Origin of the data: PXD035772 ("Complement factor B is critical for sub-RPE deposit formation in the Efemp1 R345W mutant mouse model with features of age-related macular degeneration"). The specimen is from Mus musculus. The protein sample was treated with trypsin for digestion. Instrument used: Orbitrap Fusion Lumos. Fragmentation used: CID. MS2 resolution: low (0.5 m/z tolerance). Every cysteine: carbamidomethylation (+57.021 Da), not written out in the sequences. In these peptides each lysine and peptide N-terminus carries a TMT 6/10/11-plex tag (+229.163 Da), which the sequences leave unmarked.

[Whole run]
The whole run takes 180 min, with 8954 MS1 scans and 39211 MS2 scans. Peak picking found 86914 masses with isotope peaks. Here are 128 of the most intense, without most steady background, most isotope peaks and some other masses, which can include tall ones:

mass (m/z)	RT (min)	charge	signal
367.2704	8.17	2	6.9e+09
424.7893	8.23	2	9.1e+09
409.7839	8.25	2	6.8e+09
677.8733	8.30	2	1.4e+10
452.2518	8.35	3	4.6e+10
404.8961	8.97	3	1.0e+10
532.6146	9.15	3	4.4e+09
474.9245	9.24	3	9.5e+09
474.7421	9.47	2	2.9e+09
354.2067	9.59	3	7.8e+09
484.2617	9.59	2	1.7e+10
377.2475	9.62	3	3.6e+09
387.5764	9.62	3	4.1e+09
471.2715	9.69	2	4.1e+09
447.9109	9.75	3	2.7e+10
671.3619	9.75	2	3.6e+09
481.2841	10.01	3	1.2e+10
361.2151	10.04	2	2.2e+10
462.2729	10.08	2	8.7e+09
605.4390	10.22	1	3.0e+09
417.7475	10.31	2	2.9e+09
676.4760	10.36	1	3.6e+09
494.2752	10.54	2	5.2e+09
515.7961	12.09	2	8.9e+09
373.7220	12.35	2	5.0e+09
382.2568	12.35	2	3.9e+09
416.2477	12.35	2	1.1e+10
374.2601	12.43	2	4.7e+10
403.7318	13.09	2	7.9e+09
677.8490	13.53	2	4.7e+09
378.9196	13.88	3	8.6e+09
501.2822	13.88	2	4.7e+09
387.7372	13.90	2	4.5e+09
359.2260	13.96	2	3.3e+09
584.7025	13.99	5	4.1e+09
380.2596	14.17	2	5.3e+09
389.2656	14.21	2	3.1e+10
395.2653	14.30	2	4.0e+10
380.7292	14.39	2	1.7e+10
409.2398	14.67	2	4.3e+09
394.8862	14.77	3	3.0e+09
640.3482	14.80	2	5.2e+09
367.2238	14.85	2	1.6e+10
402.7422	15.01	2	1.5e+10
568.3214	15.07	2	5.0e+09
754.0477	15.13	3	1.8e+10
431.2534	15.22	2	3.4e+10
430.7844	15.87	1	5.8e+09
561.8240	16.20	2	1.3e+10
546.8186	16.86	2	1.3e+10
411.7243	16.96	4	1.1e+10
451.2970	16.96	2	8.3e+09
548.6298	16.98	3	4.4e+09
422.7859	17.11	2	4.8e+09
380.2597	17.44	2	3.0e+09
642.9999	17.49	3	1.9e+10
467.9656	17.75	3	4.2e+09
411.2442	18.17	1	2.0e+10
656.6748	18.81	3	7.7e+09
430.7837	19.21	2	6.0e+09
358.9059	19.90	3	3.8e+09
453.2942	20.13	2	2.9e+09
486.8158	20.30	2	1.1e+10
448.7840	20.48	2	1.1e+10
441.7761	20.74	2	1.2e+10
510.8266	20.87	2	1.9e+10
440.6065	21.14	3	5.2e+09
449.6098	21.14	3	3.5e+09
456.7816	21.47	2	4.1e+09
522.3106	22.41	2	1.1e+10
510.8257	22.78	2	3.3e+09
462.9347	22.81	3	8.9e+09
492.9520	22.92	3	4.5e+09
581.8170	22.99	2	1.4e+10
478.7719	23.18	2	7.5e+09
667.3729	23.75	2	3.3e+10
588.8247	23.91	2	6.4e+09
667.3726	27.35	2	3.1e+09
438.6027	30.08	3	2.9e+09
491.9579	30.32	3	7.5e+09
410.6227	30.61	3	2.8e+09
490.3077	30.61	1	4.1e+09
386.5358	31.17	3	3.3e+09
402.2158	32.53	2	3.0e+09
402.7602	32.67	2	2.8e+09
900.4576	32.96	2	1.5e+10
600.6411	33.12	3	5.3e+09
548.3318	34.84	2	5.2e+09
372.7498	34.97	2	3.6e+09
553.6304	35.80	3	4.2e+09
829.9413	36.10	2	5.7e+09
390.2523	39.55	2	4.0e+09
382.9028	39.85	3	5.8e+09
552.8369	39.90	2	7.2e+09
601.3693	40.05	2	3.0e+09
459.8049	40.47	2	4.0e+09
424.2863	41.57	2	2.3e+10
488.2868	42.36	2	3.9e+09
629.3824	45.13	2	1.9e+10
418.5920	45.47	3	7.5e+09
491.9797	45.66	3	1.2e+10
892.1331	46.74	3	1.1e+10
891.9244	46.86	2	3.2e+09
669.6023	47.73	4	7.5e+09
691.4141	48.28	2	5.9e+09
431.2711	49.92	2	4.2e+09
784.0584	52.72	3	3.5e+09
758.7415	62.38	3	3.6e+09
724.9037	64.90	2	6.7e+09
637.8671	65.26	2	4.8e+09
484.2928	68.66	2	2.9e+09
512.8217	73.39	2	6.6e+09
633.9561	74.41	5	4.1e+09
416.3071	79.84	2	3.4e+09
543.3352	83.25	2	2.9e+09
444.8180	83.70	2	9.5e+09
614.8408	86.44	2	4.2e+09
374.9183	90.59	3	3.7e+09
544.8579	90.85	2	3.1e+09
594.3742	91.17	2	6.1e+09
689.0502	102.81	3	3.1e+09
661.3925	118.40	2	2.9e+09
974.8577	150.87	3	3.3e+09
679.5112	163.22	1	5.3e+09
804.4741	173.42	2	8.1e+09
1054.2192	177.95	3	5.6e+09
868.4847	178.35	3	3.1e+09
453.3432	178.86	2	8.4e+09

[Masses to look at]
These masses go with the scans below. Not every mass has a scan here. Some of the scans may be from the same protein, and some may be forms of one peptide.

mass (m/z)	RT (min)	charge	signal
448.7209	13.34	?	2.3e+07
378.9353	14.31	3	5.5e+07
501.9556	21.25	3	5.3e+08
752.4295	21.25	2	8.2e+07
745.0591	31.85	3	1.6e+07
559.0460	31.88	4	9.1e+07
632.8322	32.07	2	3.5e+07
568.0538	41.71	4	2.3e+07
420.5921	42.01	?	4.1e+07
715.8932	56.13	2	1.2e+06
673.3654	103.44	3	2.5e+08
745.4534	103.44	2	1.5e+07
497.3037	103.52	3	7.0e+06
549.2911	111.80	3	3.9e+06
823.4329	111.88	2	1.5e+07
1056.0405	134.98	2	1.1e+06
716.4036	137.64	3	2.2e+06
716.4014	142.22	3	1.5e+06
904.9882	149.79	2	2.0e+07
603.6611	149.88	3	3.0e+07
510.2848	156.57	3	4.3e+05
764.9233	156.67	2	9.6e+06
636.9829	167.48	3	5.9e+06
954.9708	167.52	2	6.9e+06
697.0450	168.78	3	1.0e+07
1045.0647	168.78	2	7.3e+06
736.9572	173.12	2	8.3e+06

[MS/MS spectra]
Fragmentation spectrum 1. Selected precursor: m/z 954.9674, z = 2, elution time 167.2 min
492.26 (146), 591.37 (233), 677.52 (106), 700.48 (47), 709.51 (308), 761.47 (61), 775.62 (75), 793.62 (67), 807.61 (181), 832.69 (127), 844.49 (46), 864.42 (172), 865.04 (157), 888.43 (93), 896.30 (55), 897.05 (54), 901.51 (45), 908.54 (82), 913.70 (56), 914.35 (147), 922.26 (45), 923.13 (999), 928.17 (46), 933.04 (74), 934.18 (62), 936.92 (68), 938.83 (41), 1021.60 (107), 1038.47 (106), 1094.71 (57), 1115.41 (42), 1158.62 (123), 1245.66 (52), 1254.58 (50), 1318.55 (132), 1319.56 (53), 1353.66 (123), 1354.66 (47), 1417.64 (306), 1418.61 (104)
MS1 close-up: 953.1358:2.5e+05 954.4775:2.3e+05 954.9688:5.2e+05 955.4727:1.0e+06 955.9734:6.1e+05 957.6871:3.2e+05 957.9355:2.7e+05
ID: FVDGLM[Oxidation]IHSGDPVNY
Estimated confidence: 99%
From: Small ribosomal subunit protein uS3 (Rps3, P62908)
Peak annotations:
492.26	y4
591.37	b3
709.51	b11++
761.47	b5
807.61	b13++
864.42	b14++
888.43	y8
908.54	b6
1021.60	b7
1158.62	b8
1245.66	b9
1318.55	y12
1319.56	y12 M+1
1417.64	b11
1418.61	b11 M+1

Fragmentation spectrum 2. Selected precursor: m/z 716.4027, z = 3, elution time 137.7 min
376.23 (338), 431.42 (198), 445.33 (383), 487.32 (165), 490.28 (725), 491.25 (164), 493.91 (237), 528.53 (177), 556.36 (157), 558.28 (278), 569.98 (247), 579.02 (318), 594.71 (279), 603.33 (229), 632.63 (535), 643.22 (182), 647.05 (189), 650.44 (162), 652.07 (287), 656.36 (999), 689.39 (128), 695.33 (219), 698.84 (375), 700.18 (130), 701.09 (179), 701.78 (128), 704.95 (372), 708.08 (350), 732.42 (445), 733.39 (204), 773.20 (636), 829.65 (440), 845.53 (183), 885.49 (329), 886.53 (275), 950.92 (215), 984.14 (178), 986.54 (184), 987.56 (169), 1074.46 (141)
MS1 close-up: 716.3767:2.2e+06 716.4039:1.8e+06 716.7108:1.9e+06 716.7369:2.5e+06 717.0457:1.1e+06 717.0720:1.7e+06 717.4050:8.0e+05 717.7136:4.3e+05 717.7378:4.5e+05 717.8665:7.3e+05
ID: LEEAGGVTSTQIELNK
Estimated confidence: 99%
From: Myosin-3 (Myh3, P13541)
Peak annotations:
376.23	y1
487.32	y6++
490.28	y2
491.25	y2 M+1
493.91	b8++
579.02	b10-H2O++
603.33	y3
652.07	b11++
732.42	y4
733.39	y4 M+1
773.20	b13++
829.65	b14++
845.53	y5
885.49	b7
986.54	b8
1074.46	y7

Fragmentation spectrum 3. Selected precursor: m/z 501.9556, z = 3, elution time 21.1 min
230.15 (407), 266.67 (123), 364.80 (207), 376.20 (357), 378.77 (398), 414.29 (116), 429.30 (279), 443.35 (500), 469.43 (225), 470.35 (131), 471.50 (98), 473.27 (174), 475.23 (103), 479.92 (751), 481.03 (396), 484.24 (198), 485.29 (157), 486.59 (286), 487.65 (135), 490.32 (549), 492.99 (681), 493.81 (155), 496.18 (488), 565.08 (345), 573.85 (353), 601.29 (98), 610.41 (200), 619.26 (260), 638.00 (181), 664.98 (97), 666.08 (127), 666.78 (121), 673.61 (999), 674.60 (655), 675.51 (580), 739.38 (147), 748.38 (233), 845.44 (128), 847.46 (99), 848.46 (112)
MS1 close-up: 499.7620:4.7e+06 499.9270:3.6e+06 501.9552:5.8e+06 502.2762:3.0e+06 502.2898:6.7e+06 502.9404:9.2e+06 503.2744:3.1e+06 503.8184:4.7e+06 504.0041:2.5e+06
ID: RQLEEENK
Estimated confidence: 99%
From: Myosin-3 (Myh3, P13541)
Peak annotations:
376.20	y1
378.77	b4++
443.35	b5++
473.27	y2-NH3
490.32	y2
565.08	b7++
601.29	y3-H2O
610.41	b3-NH3
619.26	y3
748.38	y4

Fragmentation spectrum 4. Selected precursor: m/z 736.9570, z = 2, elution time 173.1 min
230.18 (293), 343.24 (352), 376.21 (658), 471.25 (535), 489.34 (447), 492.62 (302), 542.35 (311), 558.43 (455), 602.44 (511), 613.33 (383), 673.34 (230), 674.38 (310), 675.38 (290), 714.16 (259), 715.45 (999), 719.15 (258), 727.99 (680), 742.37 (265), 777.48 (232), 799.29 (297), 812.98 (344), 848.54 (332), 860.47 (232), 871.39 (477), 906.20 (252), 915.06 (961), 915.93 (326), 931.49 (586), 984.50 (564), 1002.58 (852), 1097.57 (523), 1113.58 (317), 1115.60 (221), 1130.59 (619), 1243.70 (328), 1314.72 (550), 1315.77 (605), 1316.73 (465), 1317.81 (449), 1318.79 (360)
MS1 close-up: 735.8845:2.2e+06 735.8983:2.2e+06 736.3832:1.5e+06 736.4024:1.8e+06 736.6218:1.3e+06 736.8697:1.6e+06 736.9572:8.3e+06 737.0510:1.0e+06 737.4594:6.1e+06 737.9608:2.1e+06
ID: LQAAEELLK
Estimated confidence: 99%
From: Laminin subunit alpha-1 (Lama1, P19137)
Peak annotations:
343.24	b1
376.21	y1
471.25	b2
489.34	y2
542.35	b3
602.44	y3
613.33	b4
727.99	prec-H2O++
742.37	b5
860.47	y5
871.39	b6
931.49	y6
984.50	b7
1002.58	y7
1097.57	b8
1130.59	y8

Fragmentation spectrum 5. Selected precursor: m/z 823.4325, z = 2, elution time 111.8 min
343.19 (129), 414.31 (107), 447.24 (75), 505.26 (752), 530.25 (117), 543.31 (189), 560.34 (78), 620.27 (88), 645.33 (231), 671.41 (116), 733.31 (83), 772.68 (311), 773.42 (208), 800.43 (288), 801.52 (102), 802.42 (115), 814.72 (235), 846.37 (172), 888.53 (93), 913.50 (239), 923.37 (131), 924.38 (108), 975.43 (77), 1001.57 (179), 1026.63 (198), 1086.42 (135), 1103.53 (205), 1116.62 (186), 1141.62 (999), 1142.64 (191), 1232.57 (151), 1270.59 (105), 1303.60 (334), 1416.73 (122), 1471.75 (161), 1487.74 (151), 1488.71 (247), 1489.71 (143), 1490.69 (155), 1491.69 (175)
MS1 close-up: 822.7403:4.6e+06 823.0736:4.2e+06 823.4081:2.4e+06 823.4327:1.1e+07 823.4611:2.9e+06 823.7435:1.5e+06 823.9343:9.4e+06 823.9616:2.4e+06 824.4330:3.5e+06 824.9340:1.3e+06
ID: LAEQELLDSNER
Estimated confidence: 99%
From: Myosin-3 (Myh3, P13541)
Peak annotations:
343.19	b1
414.31	b2
505.26	y4
543.31	b3
620.27	y5
671.41	b4
733.31	y6
800.43	b5
801.52	b5 M+1
814.72	prec-H2O++
846.37	y7
913.50	b6
975.43	y8
1026.63	b7
1086.42	y9-NH3
1103.53	y9
1141.62	b8
1142.64	b8 M+1
1232.57	y10
1303.60	y11
1471.75	b11

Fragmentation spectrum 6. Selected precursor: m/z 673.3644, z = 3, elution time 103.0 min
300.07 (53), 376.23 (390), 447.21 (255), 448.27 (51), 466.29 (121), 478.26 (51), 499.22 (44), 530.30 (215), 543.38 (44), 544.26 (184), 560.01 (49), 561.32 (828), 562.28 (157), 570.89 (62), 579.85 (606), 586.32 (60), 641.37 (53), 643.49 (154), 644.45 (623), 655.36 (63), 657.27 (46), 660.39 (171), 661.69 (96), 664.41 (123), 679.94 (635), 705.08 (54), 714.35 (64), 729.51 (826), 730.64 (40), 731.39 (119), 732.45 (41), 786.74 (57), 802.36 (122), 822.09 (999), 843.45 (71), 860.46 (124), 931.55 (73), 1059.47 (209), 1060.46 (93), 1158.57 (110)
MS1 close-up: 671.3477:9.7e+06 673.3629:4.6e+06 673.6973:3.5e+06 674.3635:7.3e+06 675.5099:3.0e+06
ID: LQDSEEQVEAVNAK
Estimated confidence: 99%
From: Myosin-3 (Myh3, P13541)
Peak annotations:
376.23	y1
447.21	y2
448.27	y2 M+1
466.29	b6++
530.30	b7++
543.38	y3-H2O
544.26	y8++ or y3-NH3
561.32	y3
562.28	y3 M+1
570.89	b8-H2O++
579.85	b8++
586.32	b3
644.45	b9++
655.36	b4-H2O
660.39	y4
664.41	y10-H2O++
679.94	b10++
714.35	y5-NH3
729.51	b11++
731.39	y5
732.45	y5 M+1
802.36	b5
822.09	b13++
843.45	y6-NH3
860.46	y6
931.55	b6
1059.47	b7
1060.46	b7 M+1
1158.57	b8

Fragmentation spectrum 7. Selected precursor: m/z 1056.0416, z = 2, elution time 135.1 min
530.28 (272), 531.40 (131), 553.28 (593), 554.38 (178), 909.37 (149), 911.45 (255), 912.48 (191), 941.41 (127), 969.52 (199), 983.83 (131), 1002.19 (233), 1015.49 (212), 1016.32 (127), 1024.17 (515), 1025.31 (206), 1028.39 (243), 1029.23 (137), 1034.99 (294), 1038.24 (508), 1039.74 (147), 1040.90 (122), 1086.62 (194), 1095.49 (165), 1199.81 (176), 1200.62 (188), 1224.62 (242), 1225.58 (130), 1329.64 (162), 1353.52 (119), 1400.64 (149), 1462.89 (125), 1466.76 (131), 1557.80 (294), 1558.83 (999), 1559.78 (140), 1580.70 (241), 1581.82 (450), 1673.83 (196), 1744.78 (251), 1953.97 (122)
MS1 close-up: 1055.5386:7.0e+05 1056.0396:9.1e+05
ID: HADSAAELAEQ[Deamidated]IDNLQR
Estimated confidence: 75%
Also possible: HADSAAELAEQIDNLQR via the M+1 peak, probability 10%
A deamidated peptide is hard to tell from a heavier isotope of the unmodified one.
From: Myosin-3 (Myh3, P13541)
Peak annotations, assuming the first:
530.28	y4
531.40	y4 M+1
553.28	b3
554.38	b3 M+1
911.45	b7
912.48	b7 M+1
1095.49	b9
1200.62	y10
1224.62	b10
1225.58	b10 M+1
1329.64	y11
1353.52	b11
1400.64	y12
1466.76	b12
1558.83	y14
1559.78	y14 M+1
1581.82	b13
1673.83	y15
1744.78	y16

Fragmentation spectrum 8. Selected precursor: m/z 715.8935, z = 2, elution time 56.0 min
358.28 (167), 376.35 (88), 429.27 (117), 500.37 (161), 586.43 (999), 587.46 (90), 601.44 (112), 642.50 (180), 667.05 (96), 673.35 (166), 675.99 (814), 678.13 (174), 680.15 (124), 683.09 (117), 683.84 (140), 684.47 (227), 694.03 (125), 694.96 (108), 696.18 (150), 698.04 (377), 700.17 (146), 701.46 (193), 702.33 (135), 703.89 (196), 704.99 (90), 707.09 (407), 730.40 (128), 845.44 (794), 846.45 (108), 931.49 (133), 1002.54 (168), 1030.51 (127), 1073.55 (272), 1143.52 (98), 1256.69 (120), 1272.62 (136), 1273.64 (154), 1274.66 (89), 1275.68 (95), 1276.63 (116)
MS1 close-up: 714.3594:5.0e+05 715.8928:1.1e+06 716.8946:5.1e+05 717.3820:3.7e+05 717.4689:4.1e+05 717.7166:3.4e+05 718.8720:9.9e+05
ID: QAATEDGQLLR
Estimated confidence: 99%
From: Talin-1 (Tln1, P26039)
Peak annotations:
358.28	b1
429.27	b2
500.37	b3
586.43	y5
587.46	y5 M+1
601.44	b4
701.46	y6
707.09	prec-H2O++
730.40	b5
845.44	b6
846.45	b6 M+1
931.49	y8
1002.54	y9
1030.51	b8
1073.55	y10
1143.52	b9
1256.69	b10

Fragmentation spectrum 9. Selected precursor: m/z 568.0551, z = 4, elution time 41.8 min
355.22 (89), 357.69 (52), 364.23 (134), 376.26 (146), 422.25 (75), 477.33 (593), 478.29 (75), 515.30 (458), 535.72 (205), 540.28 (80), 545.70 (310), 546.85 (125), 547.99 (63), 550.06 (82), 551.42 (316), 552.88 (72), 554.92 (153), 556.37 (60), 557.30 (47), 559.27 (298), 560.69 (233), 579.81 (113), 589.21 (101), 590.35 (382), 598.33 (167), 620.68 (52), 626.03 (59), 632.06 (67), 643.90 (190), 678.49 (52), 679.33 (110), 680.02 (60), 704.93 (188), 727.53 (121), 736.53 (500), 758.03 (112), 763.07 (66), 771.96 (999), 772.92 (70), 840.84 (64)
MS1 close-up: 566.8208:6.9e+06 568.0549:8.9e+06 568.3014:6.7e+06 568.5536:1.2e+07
ID: RQAEEADEQANAHLTK
Estimated confidence: 99%
From: Myosin-3 (Myh3, P13541)
Peak annotations:
357.69	b4++
364.23	y4++
376.26	y1
422.25	b5++
477.33	y2
478.29	y2 M+1
515.30	b7++
579.81	b8++
590.35	y3
643.90	b9++
678.49	y10++
679.33	b10++
704.93	y11-H2O++
727.53	y4
736.53	b11++
771.96	b12++

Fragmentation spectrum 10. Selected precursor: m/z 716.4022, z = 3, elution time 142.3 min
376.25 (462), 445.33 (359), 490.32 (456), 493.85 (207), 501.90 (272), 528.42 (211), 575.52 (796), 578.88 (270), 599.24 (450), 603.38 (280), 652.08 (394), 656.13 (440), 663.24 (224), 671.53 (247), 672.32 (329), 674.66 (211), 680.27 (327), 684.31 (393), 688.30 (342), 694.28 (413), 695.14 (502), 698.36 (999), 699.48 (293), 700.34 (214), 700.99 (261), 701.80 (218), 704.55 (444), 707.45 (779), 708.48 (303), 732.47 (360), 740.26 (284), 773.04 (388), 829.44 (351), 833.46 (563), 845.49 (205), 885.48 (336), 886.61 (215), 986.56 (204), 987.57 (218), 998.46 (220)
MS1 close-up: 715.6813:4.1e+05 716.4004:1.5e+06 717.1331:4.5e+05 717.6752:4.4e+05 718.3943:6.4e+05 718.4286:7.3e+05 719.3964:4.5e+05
Same precursor as scan 2, but 5 min later. Shared peaks include scan 2's b11++, b13++, b14++, y1, y2, y3, y4 and y5.
ID: LEEAGGVTSTQIELNK
Estimated confidence: 99%
From: Myosin-3 (Myh3, P13541)
Peak annotations:
376.25	y1
490.32	y2
493.85	b8++
528.42	b9-H2O++
578.88	b10-H2O++
603.38	y3
652.08	b11++
672.32	b4
700.99	y11-H2O++
732.47	y4
773.04	b13++
829.44	b14++
845.49	y5
885.48	b7
986.56	b8

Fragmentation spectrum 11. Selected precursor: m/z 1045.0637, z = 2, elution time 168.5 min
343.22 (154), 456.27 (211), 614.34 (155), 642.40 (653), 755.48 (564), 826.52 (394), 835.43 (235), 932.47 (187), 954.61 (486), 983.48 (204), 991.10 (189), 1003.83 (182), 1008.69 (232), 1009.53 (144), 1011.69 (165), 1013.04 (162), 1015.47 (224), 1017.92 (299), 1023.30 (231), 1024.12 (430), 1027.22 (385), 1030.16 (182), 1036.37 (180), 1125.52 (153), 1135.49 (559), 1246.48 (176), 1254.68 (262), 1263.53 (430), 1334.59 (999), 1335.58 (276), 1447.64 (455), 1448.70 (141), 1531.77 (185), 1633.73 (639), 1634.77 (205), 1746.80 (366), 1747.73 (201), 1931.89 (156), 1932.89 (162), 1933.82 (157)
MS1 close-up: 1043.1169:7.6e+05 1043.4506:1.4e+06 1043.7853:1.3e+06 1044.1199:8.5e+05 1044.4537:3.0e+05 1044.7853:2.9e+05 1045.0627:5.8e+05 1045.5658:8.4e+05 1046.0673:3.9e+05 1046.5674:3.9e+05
ID: LLGEIAQGNENYAGIAAR
Estimated confidence: 99%
From: Talin-1 (Tln1, P26039)
Peak annotations:
343.22	b1
456.27	b2
614.34	a4
642.40	b4
755.48	b5
826.52	b6
835.43	y8
954.61	b7
983.48	a8
1011.69	b8
1125.52	b9
1135.49	y11
1246.48	y12-NH3
1254.68	b10
1263.53	y12
1334.59	y13
1335.58	y13 M+1
1447.64	y14
1448.70	y14 M+1
1531.77	b12
1633.73	y16
1634.77	y16 M+1
1746.80	y17
1747.73	y17 M+1

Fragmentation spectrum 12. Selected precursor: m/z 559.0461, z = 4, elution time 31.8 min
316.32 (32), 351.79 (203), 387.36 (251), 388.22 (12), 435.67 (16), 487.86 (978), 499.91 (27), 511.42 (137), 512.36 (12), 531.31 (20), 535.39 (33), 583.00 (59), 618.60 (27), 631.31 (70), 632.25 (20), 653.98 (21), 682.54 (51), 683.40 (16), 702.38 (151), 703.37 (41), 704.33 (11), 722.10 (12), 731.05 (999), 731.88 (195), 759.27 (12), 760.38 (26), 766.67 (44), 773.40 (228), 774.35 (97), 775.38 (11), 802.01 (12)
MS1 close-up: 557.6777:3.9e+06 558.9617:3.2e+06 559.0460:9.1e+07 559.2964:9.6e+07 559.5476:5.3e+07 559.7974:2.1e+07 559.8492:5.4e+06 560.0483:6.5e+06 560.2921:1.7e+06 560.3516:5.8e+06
ID: TGGDAAAPGAAGTQAELPHRR
Estimated confidence: 90%
From: Protein ERGIC-53 (Lman1, Q9D0F3)
Peak annotations:
351.79	b6++
387.36	b7++
487.86	y14+++
499.91	b10++
511.42	y15+++
583.00	y10++
618.60	y11++
631.31	b5
632.25	b5 M+1
653.98	y12++
682.54	y13++
702.38	b6
703.37	b6 M+1
731.05	y14++
766.67	y15++
773.40	b7
774.35	b7 M+1

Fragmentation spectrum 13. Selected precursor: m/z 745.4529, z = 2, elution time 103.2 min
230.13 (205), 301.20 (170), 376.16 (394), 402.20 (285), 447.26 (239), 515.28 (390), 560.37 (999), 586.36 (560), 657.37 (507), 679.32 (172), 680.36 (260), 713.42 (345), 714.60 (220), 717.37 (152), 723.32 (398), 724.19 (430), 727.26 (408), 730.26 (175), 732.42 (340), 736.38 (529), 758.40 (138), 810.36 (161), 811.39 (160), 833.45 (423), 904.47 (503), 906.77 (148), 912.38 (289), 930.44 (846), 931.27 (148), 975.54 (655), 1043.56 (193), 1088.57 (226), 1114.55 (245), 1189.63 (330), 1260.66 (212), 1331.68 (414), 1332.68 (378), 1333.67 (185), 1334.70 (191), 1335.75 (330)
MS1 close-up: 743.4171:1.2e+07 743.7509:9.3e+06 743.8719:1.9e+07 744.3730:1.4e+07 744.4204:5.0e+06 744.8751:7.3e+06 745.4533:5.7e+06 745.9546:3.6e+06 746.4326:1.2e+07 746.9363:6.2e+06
ID: ATIAATGDLAK
Estimated confidence: 99%
From: Myosin-3 (Myh3, P13541)
Peak annotations:
301.20	b1
376.16	y1
402.20	b2
447.26	y2
515.28	b3
560.37	y3
586.36	b4
657.37	b5
732.42	y5
736.38	prec-H2O++
758.40	b6
833.45	y6
904.47	y7
912.38	b8-H2O
930.44	b8
931.27	b8 M+1
975.54	y8
1043.56	b9
1088.57	y9
1114.55	b10
1189.63	y10

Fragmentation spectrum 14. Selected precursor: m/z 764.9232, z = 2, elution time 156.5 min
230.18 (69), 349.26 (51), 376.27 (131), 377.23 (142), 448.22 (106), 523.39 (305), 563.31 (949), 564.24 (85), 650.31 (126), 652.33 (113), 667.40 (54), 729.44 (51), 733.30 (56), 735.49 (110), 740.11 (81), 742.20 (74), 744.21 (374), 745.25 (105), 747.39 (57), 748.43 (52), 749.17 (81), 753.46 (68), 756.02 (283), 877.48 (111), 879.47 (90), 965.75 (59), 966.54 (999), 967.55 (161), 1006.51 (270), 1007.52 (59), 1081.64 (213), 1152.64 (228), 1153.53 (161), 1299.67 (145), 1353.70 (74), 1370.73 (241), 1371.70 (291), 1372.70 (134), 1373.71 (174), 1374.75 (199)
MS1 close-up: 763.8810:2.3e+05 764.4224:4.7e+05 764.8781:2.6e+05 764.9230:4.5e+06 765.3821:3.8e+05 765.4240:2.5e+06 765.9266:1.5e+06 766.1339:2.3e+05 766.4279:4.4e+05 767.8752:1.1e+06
ID: FADSLNEFK
Estimated confidence: 99%
From: Rho GTPase-activating protein 26 (Arhgap26, Q6ZQ82)
Peak annotations:
349.26	a1
376.27	y1
377.23	b1
448.22	b2
523.39	y2
563.31	b3
564.24	b3 M+1
650.31	b4
652.33	y3
756.02	prec-H2O++
877.48	b6
879.47	y5
966.54	y6
967.55	y6 M+1
1006.51	b7
1007.52	b7 M+1
1081.64	y7
1152.64	y8

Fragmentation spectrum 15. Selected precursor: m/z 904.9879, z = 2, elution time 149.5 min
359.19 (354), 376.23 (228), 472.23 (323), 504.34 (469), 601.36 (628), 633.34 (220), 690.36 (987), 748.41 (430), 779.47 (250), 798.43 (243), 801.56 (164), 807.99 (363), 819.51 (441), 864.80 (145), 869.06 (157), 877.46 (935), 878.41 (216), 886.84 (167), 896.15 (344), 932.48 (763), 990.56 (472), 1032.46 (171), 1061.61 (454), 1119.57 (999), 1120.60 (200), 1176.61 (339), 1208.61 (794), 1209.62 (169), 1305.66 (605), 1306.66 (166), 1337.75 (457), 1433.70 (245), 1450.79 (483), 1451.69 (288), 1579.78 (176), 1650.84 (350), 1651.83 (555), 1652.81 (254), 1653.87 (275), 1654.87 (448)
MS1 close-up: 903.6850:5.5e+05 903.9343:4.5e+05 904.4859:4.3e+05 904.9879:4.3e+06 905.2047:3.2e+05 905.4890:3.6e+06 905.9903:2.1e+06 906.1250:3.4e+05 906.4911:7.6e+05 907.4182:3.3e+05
ID: ELEFELEGEQK
Estimated confidence: 99%
From: Myosin-3 (Myh3, P13541)
Peak annotations:
359.19	b1
376.23	y1
472.23	b2
504.34	y2
601.36	b3
633.34	y3
690.36	y4
748.41	b4
819.51	y5
877.46	b5
878.41	b5 M+1
896.15	prec-H2O++
932.48	y6
990.56	b6
1061.61	y7
1119.57	b7
1120.60	b7 M+1
1176.61	b8
1208.61	y8
1209.62	y8 M+1
1305.66	b9
1306.66	b9 M+1
1337.75	y9
1433.70	b10
1450.79	y10
1451.69	y10 M+1

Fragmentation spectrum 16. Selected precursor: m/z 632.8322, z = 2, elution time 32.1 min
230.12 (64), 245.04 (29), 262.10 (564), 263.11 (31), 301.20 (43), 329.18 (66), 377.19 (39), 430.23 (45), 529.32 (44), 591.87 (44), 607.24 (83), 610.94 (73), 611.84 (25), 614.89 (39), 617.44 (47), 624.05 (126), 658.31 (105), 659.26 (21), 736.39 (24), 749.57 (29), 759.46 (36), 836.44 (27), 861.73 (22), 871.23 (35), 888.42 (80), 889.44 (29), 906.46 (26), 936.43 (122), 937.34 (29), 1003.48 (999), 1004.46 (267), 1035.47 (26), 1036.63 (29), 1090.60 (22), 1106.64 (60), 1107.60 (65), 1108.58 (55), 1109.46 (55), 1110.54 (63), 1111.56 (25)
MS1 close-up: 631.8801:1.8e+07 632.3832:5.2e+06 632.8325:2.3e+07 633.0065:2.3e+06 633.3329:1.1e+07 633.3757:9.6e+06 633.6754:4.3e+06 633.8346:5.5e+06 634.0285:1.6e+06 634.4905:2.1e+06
ID: VTVETEDSR
Estimated confidence: 99%
From: Myosin-3 (Myh3, P13541)
Peak annotations:
245.04	y2-NH3
262.10	y2
301.20	a1
329.18	b1
377.19	y3
430.23	b2
529.32	b3
607.24	y5
624.05	prec-H2O++
658.31	b4
659.26	b4 M+1
736.39	y6
759.46	b5
888.42	b6
889.44	b6 M+1
936.43	y8
937.34	y8 M+1
1003.48	b7
1004.46	b7 M+1
1090.60	b8

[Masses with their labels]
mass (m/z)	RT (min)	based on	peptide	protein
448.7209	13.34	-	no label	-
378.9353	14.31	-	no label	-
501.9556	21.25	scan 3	RQLEEENK	Myh3
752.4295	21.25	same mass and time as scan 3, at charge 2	RQLEEENK	Myh3
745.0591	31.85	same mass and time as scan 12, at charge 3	TGGDAAAPGAAGTQAELPHRR	Lman1
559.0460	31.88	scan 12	TGGDAAAPGAAGTQAELPHRR	Lman1
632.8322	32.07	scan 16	VTVETEDSR	Myh3
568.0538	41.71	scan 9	RQAEEADEQANAHLTK	Myh3
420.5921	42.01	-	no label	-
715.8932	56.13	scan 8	QAATEDGQLLR	Tln1
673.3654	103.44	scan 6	LQDSEEQVEAVNAK	Myh3
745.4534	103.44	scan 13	ATIAATGDLAK	Myh3
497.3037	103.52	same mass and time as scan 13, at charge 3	ATIAATGDLAK	Myh3
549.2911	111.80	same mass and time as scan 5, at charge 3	LAEQELLDSNER	Myh3
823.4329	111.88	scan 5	LAEQELLDSNER	Myh3
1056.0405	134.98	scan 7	HADSAAELAEQ[Deamidated]IDNLQR (uncertain)	Myh3
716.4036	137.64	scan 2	LEEAGGVTSTQIELNK	Myh3
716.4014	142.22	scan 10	LEEAGGVTSTQIELNK	Myh3
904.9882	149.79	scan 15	ELEFELEGEQK	Myh3
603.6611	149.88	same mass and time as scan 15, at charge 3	ELEFELEGEQK	Myh3
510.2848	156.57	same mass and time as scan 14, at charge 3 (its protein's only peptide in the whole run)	FADSLNEFK	Arhgap26 (rests on one peptide)
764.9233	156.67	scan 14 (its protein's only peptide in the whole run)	FADSLNEFK	Arhgap26 (rests on one peptide)
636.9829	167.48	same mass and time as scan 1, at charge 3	FVDGLM[Oxidation]IHSGDPVNY	Rps3
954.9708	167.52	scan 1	FVDGLM[Oxidation]IHSGDPVNY	Rps3
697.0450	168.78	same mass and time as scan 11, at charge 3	LLGEIAQGNENYAGIAAR	Tln1
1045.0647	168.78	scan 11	LLGEIAQGNENYAGIAAR	Tln1
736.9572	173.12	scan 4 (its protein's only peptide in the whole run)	LQAAEELLK	Lama1 (rests on one peptide)

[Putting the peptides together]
- Scans 2, 3, 5, 6, 7, 9, 10, 13, 15 and 16: 9 peptides of Myosin-3 (Myh3, P13541). These scans cover residues 60-68, 197-207, 1151-1166, 1197-1213, 1318-1325, 1398-1411, 1702-1713, 1822-1832 and 1881-1896 of its 1940 residues.
- Scans 8 and 11: 2 peptides of Talin-1 (Tln1, P26039). These scans cover residues 755-765 and 1105-1122 of its 2541 residues.